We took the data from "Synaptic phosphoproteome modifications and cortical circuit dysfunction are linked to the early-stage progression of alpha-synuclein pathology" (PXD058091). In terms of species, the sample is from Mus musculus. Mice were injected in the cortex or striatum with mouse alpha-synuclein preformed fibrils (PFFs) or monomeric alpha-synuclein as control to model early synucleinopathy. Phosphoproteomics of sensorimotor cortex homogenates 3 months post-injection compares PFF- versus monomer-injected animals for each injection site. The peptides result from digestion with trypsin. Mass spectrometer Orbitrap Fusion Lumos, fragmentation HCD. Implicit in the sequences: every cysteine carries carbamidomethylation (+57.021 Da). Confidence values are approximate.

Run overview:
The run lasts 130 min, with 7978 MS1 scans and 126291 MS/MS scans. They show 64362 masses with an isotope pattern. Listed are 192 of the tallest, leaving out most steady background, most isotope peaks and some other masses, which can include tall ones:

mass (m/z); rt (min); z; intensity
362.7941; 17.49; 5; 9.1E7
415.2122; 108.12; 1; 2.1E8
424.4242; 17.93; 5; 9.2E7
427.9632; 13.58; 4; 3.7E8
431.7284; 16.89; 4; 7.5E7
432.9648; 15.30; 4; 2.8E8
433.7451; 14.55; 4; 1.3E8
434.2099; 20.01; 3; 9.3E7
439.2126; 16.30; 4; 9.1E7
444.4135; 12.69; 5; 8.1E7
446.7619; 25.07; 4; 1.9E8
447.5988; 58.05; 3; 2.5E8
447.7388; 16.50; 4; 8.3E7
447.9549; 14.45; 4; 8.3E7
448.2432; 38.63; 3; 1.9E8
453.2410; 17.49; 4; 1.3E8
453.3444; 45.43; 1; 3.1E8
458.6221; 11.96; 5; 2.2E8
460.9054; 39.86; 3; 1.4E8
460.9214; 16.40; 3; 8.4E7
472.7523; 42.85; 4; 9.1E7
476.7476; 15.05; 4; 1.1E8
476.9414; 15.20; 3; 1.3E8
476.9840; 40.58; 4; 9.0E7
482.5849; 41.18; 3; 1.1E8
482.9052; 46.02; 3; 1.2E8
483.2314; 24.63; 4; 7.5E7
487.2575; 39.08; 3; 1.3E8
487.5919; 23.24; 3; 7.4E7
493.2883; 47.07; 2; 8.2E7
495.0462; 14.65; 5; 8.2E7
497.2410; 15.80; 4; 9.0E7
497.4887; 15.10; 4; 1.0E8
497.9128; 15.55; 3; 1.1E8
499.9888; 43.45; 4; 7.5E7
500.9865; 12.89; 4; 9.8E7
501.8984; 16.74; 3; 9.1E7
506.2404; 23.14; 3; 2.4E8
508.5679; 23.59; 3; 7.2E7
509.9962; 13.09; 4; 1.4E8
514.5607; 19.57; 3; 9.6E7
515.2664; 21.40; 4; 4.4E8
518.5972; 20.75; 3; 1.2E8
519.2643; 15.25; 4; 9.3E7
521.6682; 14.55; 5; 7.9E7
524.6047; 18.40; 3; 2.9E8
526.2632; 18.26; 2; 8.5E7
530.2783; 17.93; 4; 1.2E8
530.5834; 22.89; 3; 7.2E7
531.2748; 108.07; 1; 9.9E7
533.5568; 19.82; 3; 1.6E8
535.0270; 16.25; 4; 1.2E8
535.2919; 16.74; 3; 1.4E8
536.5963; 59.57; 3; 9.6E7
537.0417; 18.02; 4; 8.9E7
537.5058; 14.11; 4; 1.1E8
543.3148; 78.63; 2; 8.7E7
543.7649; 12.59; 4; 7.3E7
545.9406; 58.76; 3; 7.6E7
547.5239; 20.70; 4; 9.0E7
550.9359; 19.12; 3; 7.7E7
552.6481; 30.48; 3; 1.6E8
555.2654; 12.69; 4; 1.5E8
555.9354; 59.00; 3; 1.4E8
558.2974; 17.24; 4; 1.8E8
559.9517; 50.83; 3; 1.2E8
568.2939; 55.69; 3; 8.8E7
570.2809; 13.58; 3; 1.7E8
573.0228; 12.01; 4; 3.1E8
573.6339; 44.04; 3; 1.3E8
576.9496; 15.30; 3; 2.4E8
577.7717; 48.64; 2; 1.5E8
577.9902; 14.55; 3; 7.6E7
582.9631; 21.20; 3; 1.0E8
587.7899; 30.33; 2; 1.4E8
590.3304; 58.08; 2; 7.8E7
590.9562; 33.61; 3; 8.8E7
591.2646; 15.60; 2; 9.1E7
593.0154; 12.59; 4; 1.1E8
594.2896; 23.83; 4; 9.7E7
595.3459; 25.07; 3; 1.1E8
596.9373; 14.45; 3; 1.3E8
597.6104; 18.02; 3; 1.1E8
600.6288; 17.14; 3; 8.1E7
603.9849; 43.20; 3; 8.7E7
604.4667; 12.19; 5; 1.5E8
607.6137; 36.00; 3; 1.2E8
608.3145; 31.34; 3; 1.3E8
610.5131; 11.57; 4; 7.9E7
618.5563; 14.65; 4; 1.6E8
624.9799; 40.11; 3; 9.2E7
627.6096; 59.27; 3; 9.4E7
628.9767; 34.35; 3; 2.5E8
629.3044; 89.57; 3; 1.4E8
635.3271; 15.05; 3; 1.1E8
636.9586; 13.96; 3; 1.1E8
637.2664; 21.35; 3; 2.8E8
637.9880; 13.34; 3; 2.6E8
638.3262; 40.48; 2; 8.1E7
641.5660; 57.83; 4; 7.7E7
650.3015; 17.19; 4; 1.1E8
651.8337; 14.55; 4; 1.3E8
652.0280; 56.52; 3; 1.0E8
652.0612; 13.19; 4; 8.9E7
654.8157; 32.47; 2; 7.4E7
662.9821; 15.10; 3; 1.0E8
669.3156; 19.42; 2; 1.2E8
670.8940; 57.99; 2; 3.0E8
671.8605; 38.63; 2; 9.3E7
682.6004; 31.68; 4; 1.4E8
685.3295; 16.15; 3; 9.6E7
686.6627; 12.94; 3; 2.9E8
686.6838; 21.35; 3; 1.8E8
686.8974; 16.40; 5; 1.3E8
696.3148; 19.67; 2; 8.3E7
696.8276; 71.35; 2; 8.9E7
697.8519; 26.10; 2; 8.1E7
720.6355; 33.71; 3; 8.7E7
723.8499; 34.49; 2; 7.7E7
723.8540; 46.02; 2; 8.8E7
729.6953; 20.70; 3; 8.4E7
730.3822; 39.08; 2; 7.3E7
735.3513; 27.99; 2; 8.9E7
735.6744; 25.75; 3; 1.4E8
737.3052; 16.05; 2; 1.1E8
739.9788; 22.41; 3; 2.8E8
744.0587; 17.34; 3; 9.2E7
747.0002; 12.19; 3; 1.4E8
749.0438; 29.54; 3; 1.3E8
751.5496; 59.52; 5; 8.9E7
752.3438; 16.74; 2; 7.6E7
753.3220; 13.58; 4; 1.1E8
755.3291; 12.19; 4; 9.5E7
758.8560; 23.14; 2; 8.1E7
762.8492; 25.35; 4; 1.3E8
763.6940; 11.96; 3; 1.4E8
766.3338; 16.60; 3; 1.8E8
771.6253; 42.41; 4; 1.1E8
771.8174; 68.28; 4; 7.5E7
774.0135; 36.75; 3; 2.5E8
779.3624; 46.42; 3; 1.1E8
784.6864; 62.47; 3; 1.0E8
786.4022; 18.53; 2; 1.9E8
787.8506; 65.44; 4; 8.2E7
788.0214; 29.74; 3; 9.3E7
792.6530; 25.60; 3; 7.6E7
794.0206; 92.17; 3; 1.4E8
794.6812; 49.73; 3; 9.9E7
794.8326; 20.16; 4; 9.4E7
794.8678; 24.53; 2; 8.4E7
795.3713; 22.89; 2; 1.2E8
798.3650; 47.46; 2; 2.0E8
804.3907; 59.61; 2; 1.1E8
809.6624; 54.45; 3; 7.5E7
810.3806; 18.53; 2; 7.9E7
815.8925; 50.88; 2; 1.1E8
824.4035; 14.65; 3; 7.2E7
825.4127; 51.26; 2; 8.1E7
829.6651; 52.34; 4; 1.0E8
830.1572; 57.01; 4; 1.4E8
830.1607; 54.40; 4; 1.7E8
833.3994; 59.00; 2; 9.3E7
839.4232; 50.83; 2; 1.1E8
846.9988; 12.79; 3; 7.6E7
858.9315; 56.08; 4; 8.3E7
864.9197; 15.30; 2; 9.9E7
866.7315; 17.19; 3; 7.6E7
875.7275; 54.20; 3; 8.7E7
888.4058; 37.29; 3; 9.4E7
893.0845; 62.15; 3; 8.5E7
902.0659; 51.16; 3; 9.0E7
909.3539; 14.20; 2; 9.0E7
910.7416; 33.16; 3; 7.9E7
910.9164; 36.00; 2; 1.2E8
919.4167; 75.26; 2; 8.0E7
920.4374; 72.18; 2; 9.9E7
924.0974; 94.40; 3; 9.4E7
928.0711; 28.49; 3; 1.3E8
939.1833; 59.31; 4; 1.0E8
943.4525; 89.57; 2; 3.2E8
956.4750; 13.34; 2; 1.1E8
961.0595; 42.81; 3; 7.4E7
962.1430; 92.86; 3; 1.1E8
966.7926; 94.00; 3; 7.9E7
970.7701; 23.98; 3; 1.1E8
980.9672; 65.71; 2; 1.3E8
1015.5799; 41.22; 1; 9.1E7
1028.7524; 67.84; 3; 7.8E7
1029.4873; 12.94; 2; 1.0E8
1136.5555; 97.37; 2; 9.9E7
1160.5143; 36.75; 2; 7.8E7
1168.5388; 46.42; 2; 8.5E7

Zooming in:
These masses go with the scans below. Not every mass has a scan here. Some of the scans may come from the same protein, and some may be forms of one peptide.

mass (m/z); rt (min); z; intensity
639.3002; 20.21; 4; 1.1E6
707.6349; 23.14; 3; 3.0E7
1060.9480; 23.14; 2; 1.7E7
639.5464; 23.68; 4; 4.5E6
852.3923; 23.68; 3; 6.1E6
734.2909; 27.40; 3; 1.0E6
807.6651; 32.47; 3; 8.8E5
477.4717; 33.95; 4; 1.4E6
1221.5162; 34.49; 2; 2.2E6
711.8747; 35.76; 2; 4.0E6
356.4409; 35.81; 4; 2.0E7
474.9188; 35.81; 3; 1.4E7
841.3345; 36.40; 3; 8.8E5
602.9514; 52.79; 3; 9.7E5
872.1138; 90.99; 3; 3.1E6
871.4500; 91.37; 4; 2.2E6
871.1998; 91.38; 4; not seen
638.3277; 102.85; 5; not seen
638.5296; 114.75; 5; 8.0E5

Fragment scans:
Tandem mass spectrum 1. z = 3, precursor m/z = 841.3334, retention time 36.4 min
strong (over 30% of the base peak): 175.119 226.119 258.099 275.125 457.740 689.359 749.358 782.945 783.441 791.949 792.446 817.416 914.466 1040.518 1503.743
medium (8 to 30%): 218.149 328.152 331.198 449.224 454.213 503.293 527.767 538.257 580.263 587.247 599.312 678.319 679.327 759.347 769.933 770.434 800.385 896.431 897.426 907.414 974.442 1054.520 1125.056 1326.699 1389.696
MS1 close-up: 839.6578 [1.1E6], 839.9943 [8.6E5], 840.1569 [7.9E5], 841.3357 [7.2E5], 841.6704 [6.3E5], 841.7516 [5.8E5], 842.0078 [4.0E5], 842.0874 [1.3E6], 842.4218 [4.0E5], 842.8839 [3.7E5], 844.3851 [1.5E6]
Peak labels: 175.119: y1, 449.224: y8-NH3²⁺, 457.740: y8²⁺, 503.293: y4, 527.767: y10-H3PO4²⁺, 689.359: y6, 800.385: y7-NH3, 817.416: y7, 914.466: y8, 1054.520: y10-H3PO4
Putative peptide: LPAPQEDT(ph)AS(ph)EAGT(ph)PQGEVQTR, probability 70%; or anything else, probability 30%
From: RNA-binding protein Raly (Raly, Q64012), if the peptide is right

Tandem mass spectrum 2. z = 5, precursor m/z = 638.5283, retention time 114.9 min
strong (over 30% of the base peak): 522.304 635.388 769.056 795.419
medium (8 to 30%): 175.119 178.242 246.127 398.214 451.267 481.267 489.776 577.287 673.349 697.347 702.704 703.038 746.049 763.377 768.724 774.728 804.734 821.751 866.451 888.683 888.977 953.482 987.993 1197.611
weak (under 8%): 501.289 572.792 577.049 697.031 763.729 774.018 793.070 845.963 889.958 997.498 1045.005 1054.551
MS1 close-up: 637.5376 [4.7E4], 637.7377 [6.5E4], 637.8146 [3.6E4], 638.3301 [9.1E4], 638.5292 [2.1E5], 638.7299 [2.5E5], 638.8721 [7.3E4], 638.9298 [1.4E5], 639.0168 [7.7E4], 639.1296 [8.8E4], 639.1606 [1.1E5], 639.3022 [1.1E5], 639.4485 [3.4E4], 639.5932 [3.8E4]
Peak labels: 175.119: y1, 398.214: y6²⁺, 451.267: y3, 481.267: b9-H2O²⁺, 522.304: y4, 635.388: y5, 703.038: b19³⁺, 746.049: b20³⁺, 795.419: y6, 845.963: b15²⁺, 866.451: b8, 953.482: y8, 1197.611: b22²⁺
Putative peptide: N(deam)SKPVHTTILNPHIHLMGDESACIAYIR, probability 30%; or NSKPVHTTILN(deam)PHIHLMGDESACIAYIR, probability 30%; or NSKPVHTTILNPHIHLMGDESACIAYIR as its M+1 isotope, probability 20%; or anything else, probability 20%
From: Calcium/calmodulin-dependent protein kinase type II subunit alpha (Camk2a, P11798)

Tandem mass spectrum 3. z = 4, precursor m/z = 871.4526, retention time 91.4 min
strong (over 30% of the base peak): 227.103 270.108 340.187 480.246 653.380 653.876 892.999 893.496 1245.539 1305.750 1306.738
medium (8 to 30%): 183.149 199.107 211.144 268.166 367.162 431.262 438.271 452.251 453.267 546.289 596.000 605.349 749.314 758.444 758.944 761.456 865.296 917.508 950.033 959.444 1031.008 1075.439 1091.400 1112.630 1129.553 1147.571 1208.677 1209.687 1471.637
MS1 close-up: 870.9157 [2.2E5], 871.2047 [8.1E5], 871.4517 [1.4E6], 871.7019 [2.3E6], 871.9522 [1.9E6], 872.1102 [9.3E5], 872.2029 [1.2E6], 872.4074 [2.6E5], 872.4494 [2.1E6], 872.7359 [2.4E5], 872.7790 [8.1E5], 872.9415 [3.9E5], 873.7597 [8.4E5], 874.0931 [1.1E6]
Peak labels: 183.149: internal IP-CO, 199.107: internal PT, 211.144: internal IP, 227.103: internal PE, 268.166: b3, 270.108: internal PGD, 340.187: internal PEL, 367.162: internal PGDP, 431.262: y4, 452.251: internal PPKE, 480.246: internal PGDPL, 546.289: y5, 596.000: y17³⁺, 605.349: y11²⁺, 653.876: y12²⁺, 758.444: y7, 758.944: y14²⁺, 893.496: y17²⁺, 950.033: y18²⁺, 1112.630: y10, 1147.571: b12-H3PO4, 1209.687: y11, 1245.539: b12, 1306.738: y12, 1471.637: b14
Putative peptide: GIPLPTGDTS(ph)PEPELLPGDPLPPPKEVIN(deam)GNIK, probability 90%
From: Eukaryotic translation initiation factor 3 subunit G (Eif3g, Q9Z1D1)

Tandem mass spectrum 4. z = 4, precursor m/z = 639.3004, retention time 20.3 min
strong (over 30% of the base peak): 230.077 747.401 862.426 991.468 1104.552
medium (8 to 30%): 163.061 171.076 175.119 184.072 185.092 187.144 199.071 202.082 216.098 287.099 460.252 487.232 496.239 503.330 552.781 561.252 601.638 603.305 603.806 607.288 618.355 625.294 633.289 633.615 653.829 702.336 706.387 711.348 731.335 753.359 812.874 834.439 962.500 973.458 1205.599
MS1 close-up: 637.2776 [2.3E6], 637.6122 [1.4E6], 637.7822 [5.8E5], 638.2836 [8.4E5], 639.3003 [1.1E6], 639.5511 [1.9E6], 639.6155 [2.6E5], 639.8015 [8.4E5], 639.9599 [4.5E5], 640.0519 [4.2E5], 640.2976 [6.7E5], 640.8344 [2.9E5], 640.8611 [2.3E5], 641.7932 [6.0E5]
Peak labels: 175.119: y1, 202.082: a2, 216.098: internal TN, 230.077: b2, 287.099: b3, 487.232: y8-H2O²⁺, 496.239: y8²⁺, 503.330: y4, 552.781: y9²⁺, 603.305: y10²⁺, 603.806: y10²⁺ 13C, 618.355: y5, 625.294: b6-H2O, 653.829: y11²⁺, 702.336: y12-NH3²⁺, 747.401: y6, 862.426: y7, 973.458: y8-H2O, 991.468: y8, 1104.552: y9, 1205.599: y10
Putative peptide: NDGVKESSESTNTTIEDEDTKVR, probability 99%
From: Calcium/calmodulin-dependent protein kinase type II subunit alpha (Camk2a, P11798)

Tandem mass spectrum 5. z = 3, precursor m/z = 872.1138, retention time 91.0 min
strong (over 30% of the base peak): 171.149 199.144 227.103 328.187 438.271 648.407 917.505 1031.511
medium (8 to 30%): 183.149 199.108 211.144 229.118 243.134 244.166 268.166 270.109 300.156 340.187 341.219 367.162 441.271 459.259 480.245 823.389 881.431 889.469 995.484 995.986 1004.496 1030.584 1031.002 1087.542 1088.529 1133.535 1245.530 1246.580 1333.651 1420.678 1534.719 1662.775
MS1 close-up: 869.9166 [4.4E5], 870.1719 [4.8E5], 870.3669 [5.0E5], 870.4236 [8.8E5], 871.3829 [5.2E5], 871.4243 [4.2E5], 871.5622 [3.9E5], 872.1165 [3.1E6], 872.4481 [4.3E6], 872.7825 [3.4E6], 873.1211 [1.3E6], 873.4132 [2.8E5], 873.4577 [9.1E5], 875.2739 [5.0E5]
Relative to scan 3, the neutral mass is about 868.46 Da lighter. The peaks in common include scan 3's b3 and b12. Moved by the same mass, divided by the ion's charge: scan 3's y10 to 244.166 (y2 here), y11 to 341.219 (y3 here), y12 to 438.271 (y4 here), y17²⁺ to 459.259 (y9²⁺ here).
Peak labels: 244.166: y2, 268.166: b3, 270.109: internal PGD, 340.187: internal PEL, 341.219: y3, 367.162: internal PGDP, 438.271: y4, 459.259: y9²⁺, 480.245: internal PGDPL, 648.407: y6, 917.505: y9, 1030.584: y10, 1245.530: b12
Putative peptide: GIPLPTGDTS(ph)PEPELLPGDPLPPPK, probability 70%; or GIPLPTGDT(ph)SPEPELLPGDPLPPPK, probability 10%; or GIPLPT(ph)GDTSPEPELLPGDPLPPPK, probability 5%
Positional isomers that this scan does not fully resolve.
From: Eukaryotic translation initiation factor 3 subunit G (Eif3g, Q9Z1D1)

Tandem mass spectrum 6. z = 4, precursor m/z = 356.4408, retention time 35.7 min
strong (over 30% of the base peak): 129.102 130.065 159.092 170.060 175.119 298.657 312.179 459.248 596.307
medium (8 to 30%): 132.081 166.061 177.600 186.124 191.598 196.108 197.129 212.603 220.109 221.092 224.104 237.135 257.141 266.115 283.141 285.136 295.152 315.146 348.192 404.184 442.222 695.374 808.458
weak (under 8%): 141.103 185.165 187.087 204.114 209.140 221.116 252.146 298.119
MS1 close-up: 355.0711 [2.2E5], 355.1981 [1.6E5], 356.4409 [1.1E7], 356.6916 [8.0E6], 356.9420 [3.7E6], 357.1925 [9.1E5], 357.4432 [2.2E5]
Peak labels: 159.092: immonium W, 175.119: y1, 186.124: internal GK, 209.140: internal VH-CO, 237.135: internal VH, 257.141: internal HF-CO, 283.141: b3-H2O, 285.136: internal HF, 295.152: y2-NH3, 298.657: y4²⁺, 312.179: y2, 315.146: internal WQ, 348.192: y5²⁺, 442.222: y3-NH3, 459.248: y3, 596.307: y4, 695.374: y5, 808.458: y6
Putative peptide: DGKWQIVHFHR, probability 99%
From: Calcium/calmodulin-dependent protein kinase type II subunit alpha (Camk2a, P11798)

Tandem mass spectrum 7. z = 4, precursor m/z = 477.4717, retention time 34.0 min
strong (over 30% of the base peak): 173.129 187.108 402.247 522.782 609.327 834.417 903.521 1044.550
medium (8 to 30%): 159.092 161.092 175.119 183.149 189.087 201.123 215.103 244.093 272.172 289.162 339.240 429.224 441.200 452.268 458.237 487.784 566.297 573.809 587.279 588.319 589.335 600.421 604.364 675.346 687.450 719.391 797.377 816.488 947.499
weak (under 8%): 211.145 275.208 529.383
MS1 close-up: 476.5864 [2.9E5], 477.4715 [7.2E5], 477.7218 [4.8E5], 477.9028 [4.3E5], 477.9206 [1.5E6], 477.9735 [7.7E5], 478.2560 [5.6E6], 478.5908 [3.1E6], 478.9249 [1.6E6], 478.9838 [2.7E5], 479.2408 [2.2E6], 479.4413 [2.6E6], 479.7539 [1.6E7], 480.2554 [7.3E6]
Peak labels: 159.092: immonium W, 175.119: y1, 289.162: y2, 402.247: y3
Putative peptide: DGEGPVHHGVCSSWLNR, probability 90%
From: Nitric oxide synthase 1 (Nos1, Q9Z0J4)

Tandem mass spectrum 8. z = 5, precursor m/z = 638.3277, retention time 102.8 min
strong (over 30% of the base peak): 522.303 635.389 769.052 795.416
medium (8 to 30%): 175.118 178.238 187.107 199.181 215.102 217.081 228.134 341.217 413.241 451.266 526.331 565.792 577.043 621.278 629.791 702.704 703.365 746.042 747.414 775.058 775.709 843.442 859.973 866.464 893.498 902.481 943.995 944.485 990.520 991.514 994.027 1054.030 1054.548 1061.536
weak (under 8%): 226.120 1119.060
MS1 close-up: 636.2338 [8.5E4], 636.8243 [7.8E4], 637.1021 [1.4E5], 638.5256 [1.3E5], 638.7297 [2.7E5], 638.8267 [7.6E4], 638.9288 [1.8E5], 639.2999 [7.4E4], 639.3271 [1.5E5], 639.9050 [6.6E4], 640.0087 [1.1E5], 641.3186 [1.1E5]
Peak labels: 175.118: y1, 341.217: internal ILN, 451.266: y3, 522.303: y4, 635.389: y5, 702.704: b19³⁺, 775.058: y20³⁺, 795.416: y6, 866.464: y7, 893.498: b16-NH3²⁺
Putative peptide: NSKPVHTTILNPHIHLMGDESACIAYIR, probability 90%
From: Calcium/calmodulin-dependent protein kinase type II subunit alpha (Camk2a, P11798)

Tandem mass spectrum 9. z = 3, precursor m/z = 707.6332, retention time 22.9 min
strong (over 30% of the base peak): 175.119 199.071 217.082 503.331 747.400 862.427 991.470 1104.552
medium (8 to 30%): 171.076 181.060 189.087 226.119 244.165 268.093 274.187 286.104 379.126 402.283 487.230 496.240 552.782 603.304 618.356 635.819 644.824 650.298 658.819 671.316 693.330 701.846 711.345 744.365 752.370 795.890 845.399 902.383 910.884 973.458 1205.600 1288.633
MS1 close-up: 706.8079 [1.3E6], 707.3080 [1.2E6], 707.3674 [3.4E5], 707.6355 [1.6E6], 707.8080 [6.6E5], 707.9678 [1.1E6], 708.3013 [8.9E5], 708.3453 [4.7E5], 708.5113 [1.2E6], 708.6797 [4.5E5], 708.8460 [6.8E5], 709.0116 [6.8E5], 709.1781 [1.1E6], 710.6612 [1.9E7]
Relative to scan 4, the neutral mass is about 433.29 Da lighter. The peaks in common include scan 4's y6, y7, y8, y8²⁺, y9, y9²⁺, y10 and y10²⁺.
Peak labels: 175.119: y1, 189.087: a2, 199.071: b2-H2O, 217.082: b2, 274.187: y2, 286.104: b3-H2O, 402.283: y3, 487.230: y8-H2O²⁺, 496.240: y8²⁺, 503.331: y4, 552.782: y9²⁺, 603.304: y10²⁺, 618.356: y5, 644.824: y11-H3PO4²⁺, 701.846: y12-H3PO4²⁺, 747.400: y6, 752.370: y13-H3PO4²⁺, 795.890: y14-H3PO4²⁺, 845.399: y7-NH3, 862.427: y7, 973.458: y8-H2O, 991.470: y8, 1104.552: y9, 1205.600: y10, 1288.633: y11-H3PO4
Putative peptide: ESSESTNT(ph)TIEDEDTKVR, probability 95%
From: Calcium/calmodulin-dependent protein kinase type II subunit alpha (Camk2a, P11798)

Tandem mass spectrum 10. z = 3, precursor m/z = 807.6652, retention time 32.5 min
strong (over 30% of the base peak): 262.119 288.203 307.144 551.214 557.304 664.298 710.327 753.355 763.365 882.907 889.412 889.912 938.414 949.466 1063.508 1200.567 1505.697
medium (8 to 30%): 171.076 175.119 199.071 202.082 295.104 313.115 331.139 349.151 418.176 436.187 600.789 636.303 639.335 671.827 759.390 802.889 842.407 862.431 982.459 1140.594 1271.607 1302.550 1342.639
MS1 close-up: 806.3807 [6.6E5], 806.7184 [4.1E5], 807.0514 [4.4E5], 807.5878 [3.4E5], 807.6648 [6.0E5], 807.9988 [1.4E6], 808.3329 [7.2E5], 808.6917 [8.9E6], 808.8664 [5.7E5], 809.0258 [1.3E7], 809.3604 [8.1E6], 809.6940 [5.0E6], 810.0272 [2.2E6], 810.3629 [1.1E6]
Peak labels: 175.119: y1, 262.119: b2, 288.203: y2, 331.139: b3-H2O, 349.151: b3, 557.304: y5
Putative peptide: FNSVSS(ph)YS(ph)DSRKSSGDGPDLR, probability 10%; or FNSVS(ph)S(ph)YSDSRKSSGDGPDLR, probability 10%; or FNSVS(ph)SYS(ph)DSRKSSGDGPDLR, probability 10%; or FNSVSSYS(ph)DSRKS(ph)SGDGPDLR, probability 5%; or anything else, probability 65%
Positional isomers that this scan does not fully resolve.
From: Nitric oxide synthase 1 (Nos1, Q9Z0J4), if the peptide is right

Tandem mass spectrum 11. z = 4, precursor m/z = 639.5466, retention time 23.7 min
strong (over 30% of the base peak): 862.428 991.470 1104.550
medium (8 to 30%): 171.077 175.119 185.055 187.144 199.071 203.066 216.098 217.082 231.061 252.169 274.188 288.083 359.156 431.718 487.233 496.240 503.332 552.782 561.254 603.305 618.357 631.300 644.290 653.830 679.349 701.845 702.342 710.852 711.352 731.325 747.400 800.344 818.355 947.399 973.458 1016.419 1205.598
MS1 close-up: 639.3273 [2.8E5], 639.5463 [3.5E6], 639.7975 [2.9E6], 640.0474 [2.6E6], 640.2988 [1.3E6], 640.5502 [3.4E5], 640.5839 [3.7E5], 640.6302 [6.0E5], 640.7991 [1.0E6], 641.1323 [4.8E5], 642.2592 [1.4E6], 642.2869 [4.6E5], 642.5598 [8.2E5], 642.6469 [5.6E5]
Compared with scan 4, the neutral mass is about 0.98 Da heavier. Shared peaks include that scan's y7, y8, y8²⁺, y9, y9²⁺, y10, y10²⁺ and y11²⁺. Moved by the same mass: scan 4's b2 to 231.061, b3 to 288.083.
Peak labels: 175.119: y1, 199.071: internal ES-H2O, 203.066: a2, 216.098: internal TN, 217.082: internal ES, 231.061: b2, 252.169: y4²⁺, 274.188: y2, 288.083: b3, 431.718: y7²⁺, 487.233: y8-H2O²⁺, 496.240: y8²⁺, 503.332: y4, 552.782: y9²⁺, 603.305: y10²⁺, 618.357: y5, 644.290: b6, 653.830: y11²⁺, 701.845: y12-H2O²⁺, 702.342: y12-NH3²⁺, 710.852: y12²⁺, 711.352: y12²⁺ 13C, 731.325: b7, 747.400: y6, 800.344: b8-H2O, 818.355: b8, 862.428: y7, 947.399: b9, 973.458: y8-H2O, 991.470: y8, 1016.419: b10-H2O, 1104.550: y9, 1205.598: y10
Putative peptide: N(deam)DGVKESSESTNTTIEDEDTKVR, probability 99%
From: Calcium/calmodulin-dependent protein kinase type II subunit alpha (Camk2a, P11798)

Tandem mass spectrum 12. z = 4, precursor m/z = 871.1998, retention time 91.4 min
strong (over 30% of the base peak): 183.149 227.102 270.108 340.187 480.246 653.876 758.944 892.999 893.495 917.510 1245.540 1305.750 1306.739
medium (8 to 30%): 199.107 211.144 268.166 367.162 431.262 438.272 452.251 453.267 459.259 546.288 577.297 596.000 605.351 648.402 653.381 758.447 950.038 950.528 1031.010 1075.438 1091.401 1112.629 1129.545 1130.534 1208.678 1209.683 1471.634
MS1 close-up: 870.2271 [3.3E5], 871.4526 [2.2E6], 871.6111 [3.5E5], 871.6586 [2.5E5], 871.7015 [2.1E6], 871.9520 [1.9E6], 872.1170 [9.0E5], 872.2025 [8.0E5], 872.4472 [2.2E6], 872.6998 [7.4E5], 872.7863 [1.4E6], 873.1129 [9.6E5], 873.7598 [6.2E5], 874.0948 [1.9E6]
Against scan 3, the neutral mass is about 1.01 Da lighter. The peaks in common include that scan's b3, b12, b14 and y4. Moved by the same mass, divided by the ion's charge: that scan's y12 to 1305.750, y12²⁺ to 653.381, y14²⁺ to 758.447, y17²⁺ to 892.999.
Peak labels: 268.166: b3, 431.262: y4, 653.381: y12²⁺, 758.447: y14²⁺, 892.999: y17²⁺, 1245.540: b12, 1305.750: y12, 1471.634: b14
Putative peptide: GIPLPTGDTS(ph)PEPELLPGDPLPPPKEVINGNIK, probability 70%; or GIPLPT(ph)GDTSPEPELLPGDPLPPPKEVINGNIK, probability 10%; or GIPLPTGDT(ph)SPEPELLPGDPLPPPKEVINGNIK, probability 10%
Positional isomers that this scan does not fully resolve.
From: Eukaryotic translation initiation factor 3 subunit G (Eif3g, Q9Z1D1)

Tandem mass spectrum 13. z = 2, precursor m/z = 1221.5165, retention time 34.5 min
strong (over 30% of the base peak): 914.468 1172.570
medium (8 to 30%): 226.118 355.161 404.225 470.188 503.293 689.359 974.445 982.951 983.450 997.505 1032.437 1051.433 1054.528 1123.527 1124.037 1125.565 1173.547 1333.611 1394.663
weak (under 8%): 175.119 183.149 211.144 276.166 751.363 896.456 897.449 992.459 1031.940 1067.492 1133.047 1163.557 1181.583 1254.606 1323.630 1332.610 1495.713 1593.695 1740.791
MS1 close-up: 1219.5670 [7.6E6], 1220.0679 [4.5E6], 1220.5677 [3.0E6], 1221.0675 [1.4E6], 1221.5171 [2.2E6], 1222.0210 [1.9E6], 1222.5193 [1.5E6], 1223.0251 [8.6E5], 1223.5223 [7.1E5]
Peak labels: 175.119: y1, 183.149: a2, 211.144: b2, 226.118: internal PQ, 276.166: y2, 355.161: internal PQE, 404.225: y3, 470.188: internal PQED, 503.293: y4, 689.359: y6, 751.363: b7, 896.456: y8-H2O, 897.449: y8-NH3, 914.468: y8, 992.459: b10-H3PO4, 997.505: y9-H3PO4, 1031.940: y19-H3PO4²⁺, 1032.437: y19-H3PO4²⁺ 13C, 1054.528: y10-H3PO4, 1125.565: y11-H3PO4, 1254.606: y12-H3PO4, 1593.695: y15-H3PO4
Putative peptide: LPAPQEDTAS(ph)EAGT(ph)PQGEVQTR, probability 60%; or LPAPQEDT(ph)ASEAGT(ph)PQGEVQTR, probability 40%
Positional isomers that this scan does not fully resolve.
From: RNA-binding protein Raly (Raly, Q64012)

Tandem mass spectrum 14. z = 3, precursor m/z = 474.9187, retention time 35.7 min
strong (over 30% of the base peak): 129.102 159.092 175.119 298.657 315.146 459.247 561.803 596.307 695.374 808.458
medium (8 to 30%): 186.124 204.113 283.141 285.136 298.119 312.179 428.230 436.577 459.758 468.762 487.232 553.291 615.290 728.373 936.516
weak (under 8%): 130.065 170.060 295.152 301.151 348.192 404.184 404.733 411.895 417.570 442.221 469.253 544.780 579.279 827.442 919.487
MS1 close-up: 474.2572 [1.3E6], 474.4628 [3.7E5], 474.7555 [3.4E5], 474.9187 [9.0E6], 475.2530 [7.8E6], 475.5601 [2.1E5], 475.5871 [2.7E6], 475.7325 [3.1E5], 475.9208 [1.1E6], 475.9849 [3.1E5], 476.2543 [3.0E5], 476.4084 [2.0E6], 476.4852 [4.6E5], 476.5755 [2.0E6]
The same neutral mass as scan 6, in a different charge state and at about the same time. The peaks in common include that scan's y1, y2, y3, y4, y4²⁺, y5, y5²⁺ and y6.
Peak labels: 159.092: immonium W, 175.119: y1, 186.124: internal GK, 283.141: b3-H2O, 285.136: internal HF, 295.152: y2-NH3, 298.657: y4²⁺, 301.151: b3, 312.179: y2, 315.146: internal WQ, 348.192: y5²⁺, 404.733: y6²⁺, 417.570: y9³⁺, 428.230: internal WQI, 436.577: y10³⁺, 442.221: y3-NH3, 459.247: y3, 468.762: y7²⁺, 487.232: b4, 553.291: y8-NH3²⁺, 561.803: y8²⁺, 579.279: y4-NH3, 596.307: y4, 615.290: b5, 695.374: y5, 728.373: b6, 808.458: y6, 827.442: b7, 919.487: y7-NH3, 936.516: y7
Putative peptide: DGKWQIVHFHR, probability 99%
From: Calcium/calmodulin-dependent protein kinase type II subunit alpha (Camk2a, P11798)

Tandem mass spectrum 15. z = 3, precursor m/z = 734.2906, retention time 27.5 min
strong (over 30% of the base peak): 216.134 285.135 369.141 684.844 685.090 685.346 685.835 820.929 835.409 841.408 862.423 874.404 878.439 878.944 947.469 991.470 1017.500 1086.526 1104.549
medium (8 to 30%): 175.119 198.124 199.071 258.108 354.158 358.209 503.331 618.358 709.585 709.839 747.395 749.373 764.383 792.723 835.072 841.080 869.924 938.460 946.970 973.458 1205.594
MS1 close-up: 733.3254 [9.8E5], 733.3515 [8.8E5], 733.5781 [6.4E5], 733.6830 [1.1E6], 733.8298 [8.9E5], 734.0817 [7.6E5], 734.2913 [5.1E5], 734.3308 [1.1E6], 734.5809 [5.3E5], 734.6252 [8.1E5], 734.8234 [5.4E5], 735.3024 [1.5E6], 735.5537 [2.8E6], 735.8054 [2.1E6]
Peak labels: 175.119: y1, 199.071: b2-H3PO4, 503.331: y4, 618.358: y5, 747.395: y6, 862.423: y7, 973.458: y8-H2O, 991.470: y8, 1086.526: y9-H2O, 1104.549: y9, 1205.594: y10
Putative peptide: ES(ph)SES(ph)TNTTIEDEDTKVR, probability 25%; or ESS(ph)ES(ph)TNTTIEDEDTKVR, probability 20%; or ES(ph)S(ph)ESTNTTIEDEDTKVR, probability 15%; or ESSES(ph)T(ph)NTTIEDEDTKVR, probability 15%; or anything else, probability 25%
Positional isomers that this scan does not fully resolve.
From: Calcium/calmodulin-dependent protein kinase type II subunit alpha (Camk2a, P11798), if the peptide is right

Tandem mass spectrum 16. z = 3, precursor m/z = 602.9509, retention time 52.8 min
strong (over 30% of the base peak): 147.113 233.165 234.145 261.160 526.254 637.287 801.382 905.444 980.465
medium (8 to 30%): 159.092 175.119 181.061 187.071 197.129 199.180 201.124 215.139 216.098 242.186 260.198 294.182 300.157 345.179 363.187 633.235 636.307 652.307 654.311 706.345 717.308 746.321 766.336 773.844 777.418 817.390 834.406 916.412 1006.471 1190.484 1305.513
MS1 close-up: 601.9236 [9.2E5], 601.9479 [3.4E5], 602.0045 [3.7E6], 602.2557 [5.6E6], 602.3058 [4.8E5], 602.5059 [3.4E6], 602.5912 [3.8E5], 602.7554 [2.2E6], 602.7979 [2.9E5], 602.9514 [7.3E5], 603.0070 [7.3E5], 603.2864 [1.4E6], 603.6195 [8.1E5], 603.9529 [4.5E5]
Peak labels: 147.113: y1, 233.165: a2, 234.145: y2, 242.186: internal IK, 261.160: b2, 345.179: y3-H2O, 363.187: y3, 526.254: y4, 636.307: y5-H2O, 637.287: y5-NH3, 654.311: y5, 717.308: y11²⁺, 773.844: y12²⁺, 801.382: y6, 916.412: y7, 1006.471: b8, 1190.484: y9, 1305.513: y10
Putative peptide: FLIKN(deam)CNDFQYESK, probability 90%; or FLIKNCN(deam)DFQYESK, probability 10%
Positional isomers that this scan does not fully resolve.
From: 14-3-3 protein eta (Ywhah, P68510)

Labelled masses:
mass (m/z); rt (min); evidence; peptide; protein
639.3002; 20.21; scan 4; NDGVKESSESTNTTIEDEDTKVR; Camk2a
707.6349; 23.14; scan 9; ESSESTNT(ph)TIEDEDTKVR; Camk2a
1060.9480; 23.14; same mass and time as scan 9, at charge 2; ESSESTNT(ph)TIEDEDTKVR; Camk2a
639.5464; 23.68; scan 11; N(deam)DGVKESSESTNTTIEDEDTKVR; Camk2a
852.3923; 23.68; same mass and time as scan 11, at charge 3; N(deam)DGVKESSESTNTTIEDEDTKVR; Camk2a
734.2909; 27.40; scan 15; ES(ph)SES(ph)TNTTIEDEDTKVR (only a guess); Camk2a, if the peptide is right
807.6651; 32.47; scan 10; FNSVSS(ph)YS(ph)DSRKSSGDGPDLR (only a guess); Nos1, if the peptide is right
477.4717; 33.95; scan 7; DGEGPVHHGVCSSWLNR; Nos1
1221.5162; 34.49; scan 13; LPAPQEDTAS(ph)EAGT(ph)PQGEVQTR (site uncertain); Raly
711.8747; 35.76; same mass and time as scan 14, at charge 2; DGKWQIVHFHR; Camk2a
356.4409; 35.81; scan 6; DGKWQIVHFHR; Camk2a
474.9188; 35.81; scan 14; DGKWQIVHFHR; Camk2a
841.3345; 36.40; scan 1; LPAPQEDT(ph)AS(ph)EAGT(ph)PQGEVQTR (uncertain); Raly, if the peptide is right
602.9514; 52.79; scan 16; FLIKN(deam)CNDFQYESK (site uncertain); Ywhah
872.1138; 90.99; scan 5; GIPLPTGDTS(ph)PEPELLPGDPLPPPK (site uncertain); Eif3g
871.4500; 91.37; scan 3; GIPLPTGDTS(ph)PEPELLPGDPLPPPKEVIN(deam)GNIK; Eif3g
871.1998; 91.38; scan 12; GIPLPTGDTS(ph)PEPELLPGDPLPPPKEVINGNIK (site uncertain); Eif3g
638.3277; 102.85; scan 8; NSKPVHTTILNPHIHLMGDESACIAYIR; Camk2a
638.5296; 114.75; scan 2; N(deam)SKPVHTTILNPHIHLMGDESACIAYIR (modification uncertain); Camk2a

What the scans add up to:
- Scans 2, 4, 6, 8, 9, 11 and 14: 4 peptides of Calcium/calmodulin-dependent protein kinase type II subunit alpha (Camk2a, P11798). These scans cover residues 324-346, 406-433 and 459-469 of its 478 residues. Scan 15 may belong here too.
- Scans 3, 5 and 12: 2 peptides of Eukaryotic translation initiation factor 3 subunit G (Eif3g, Q9Z1D1). These scans cover residues 33-65 of its 320 residues.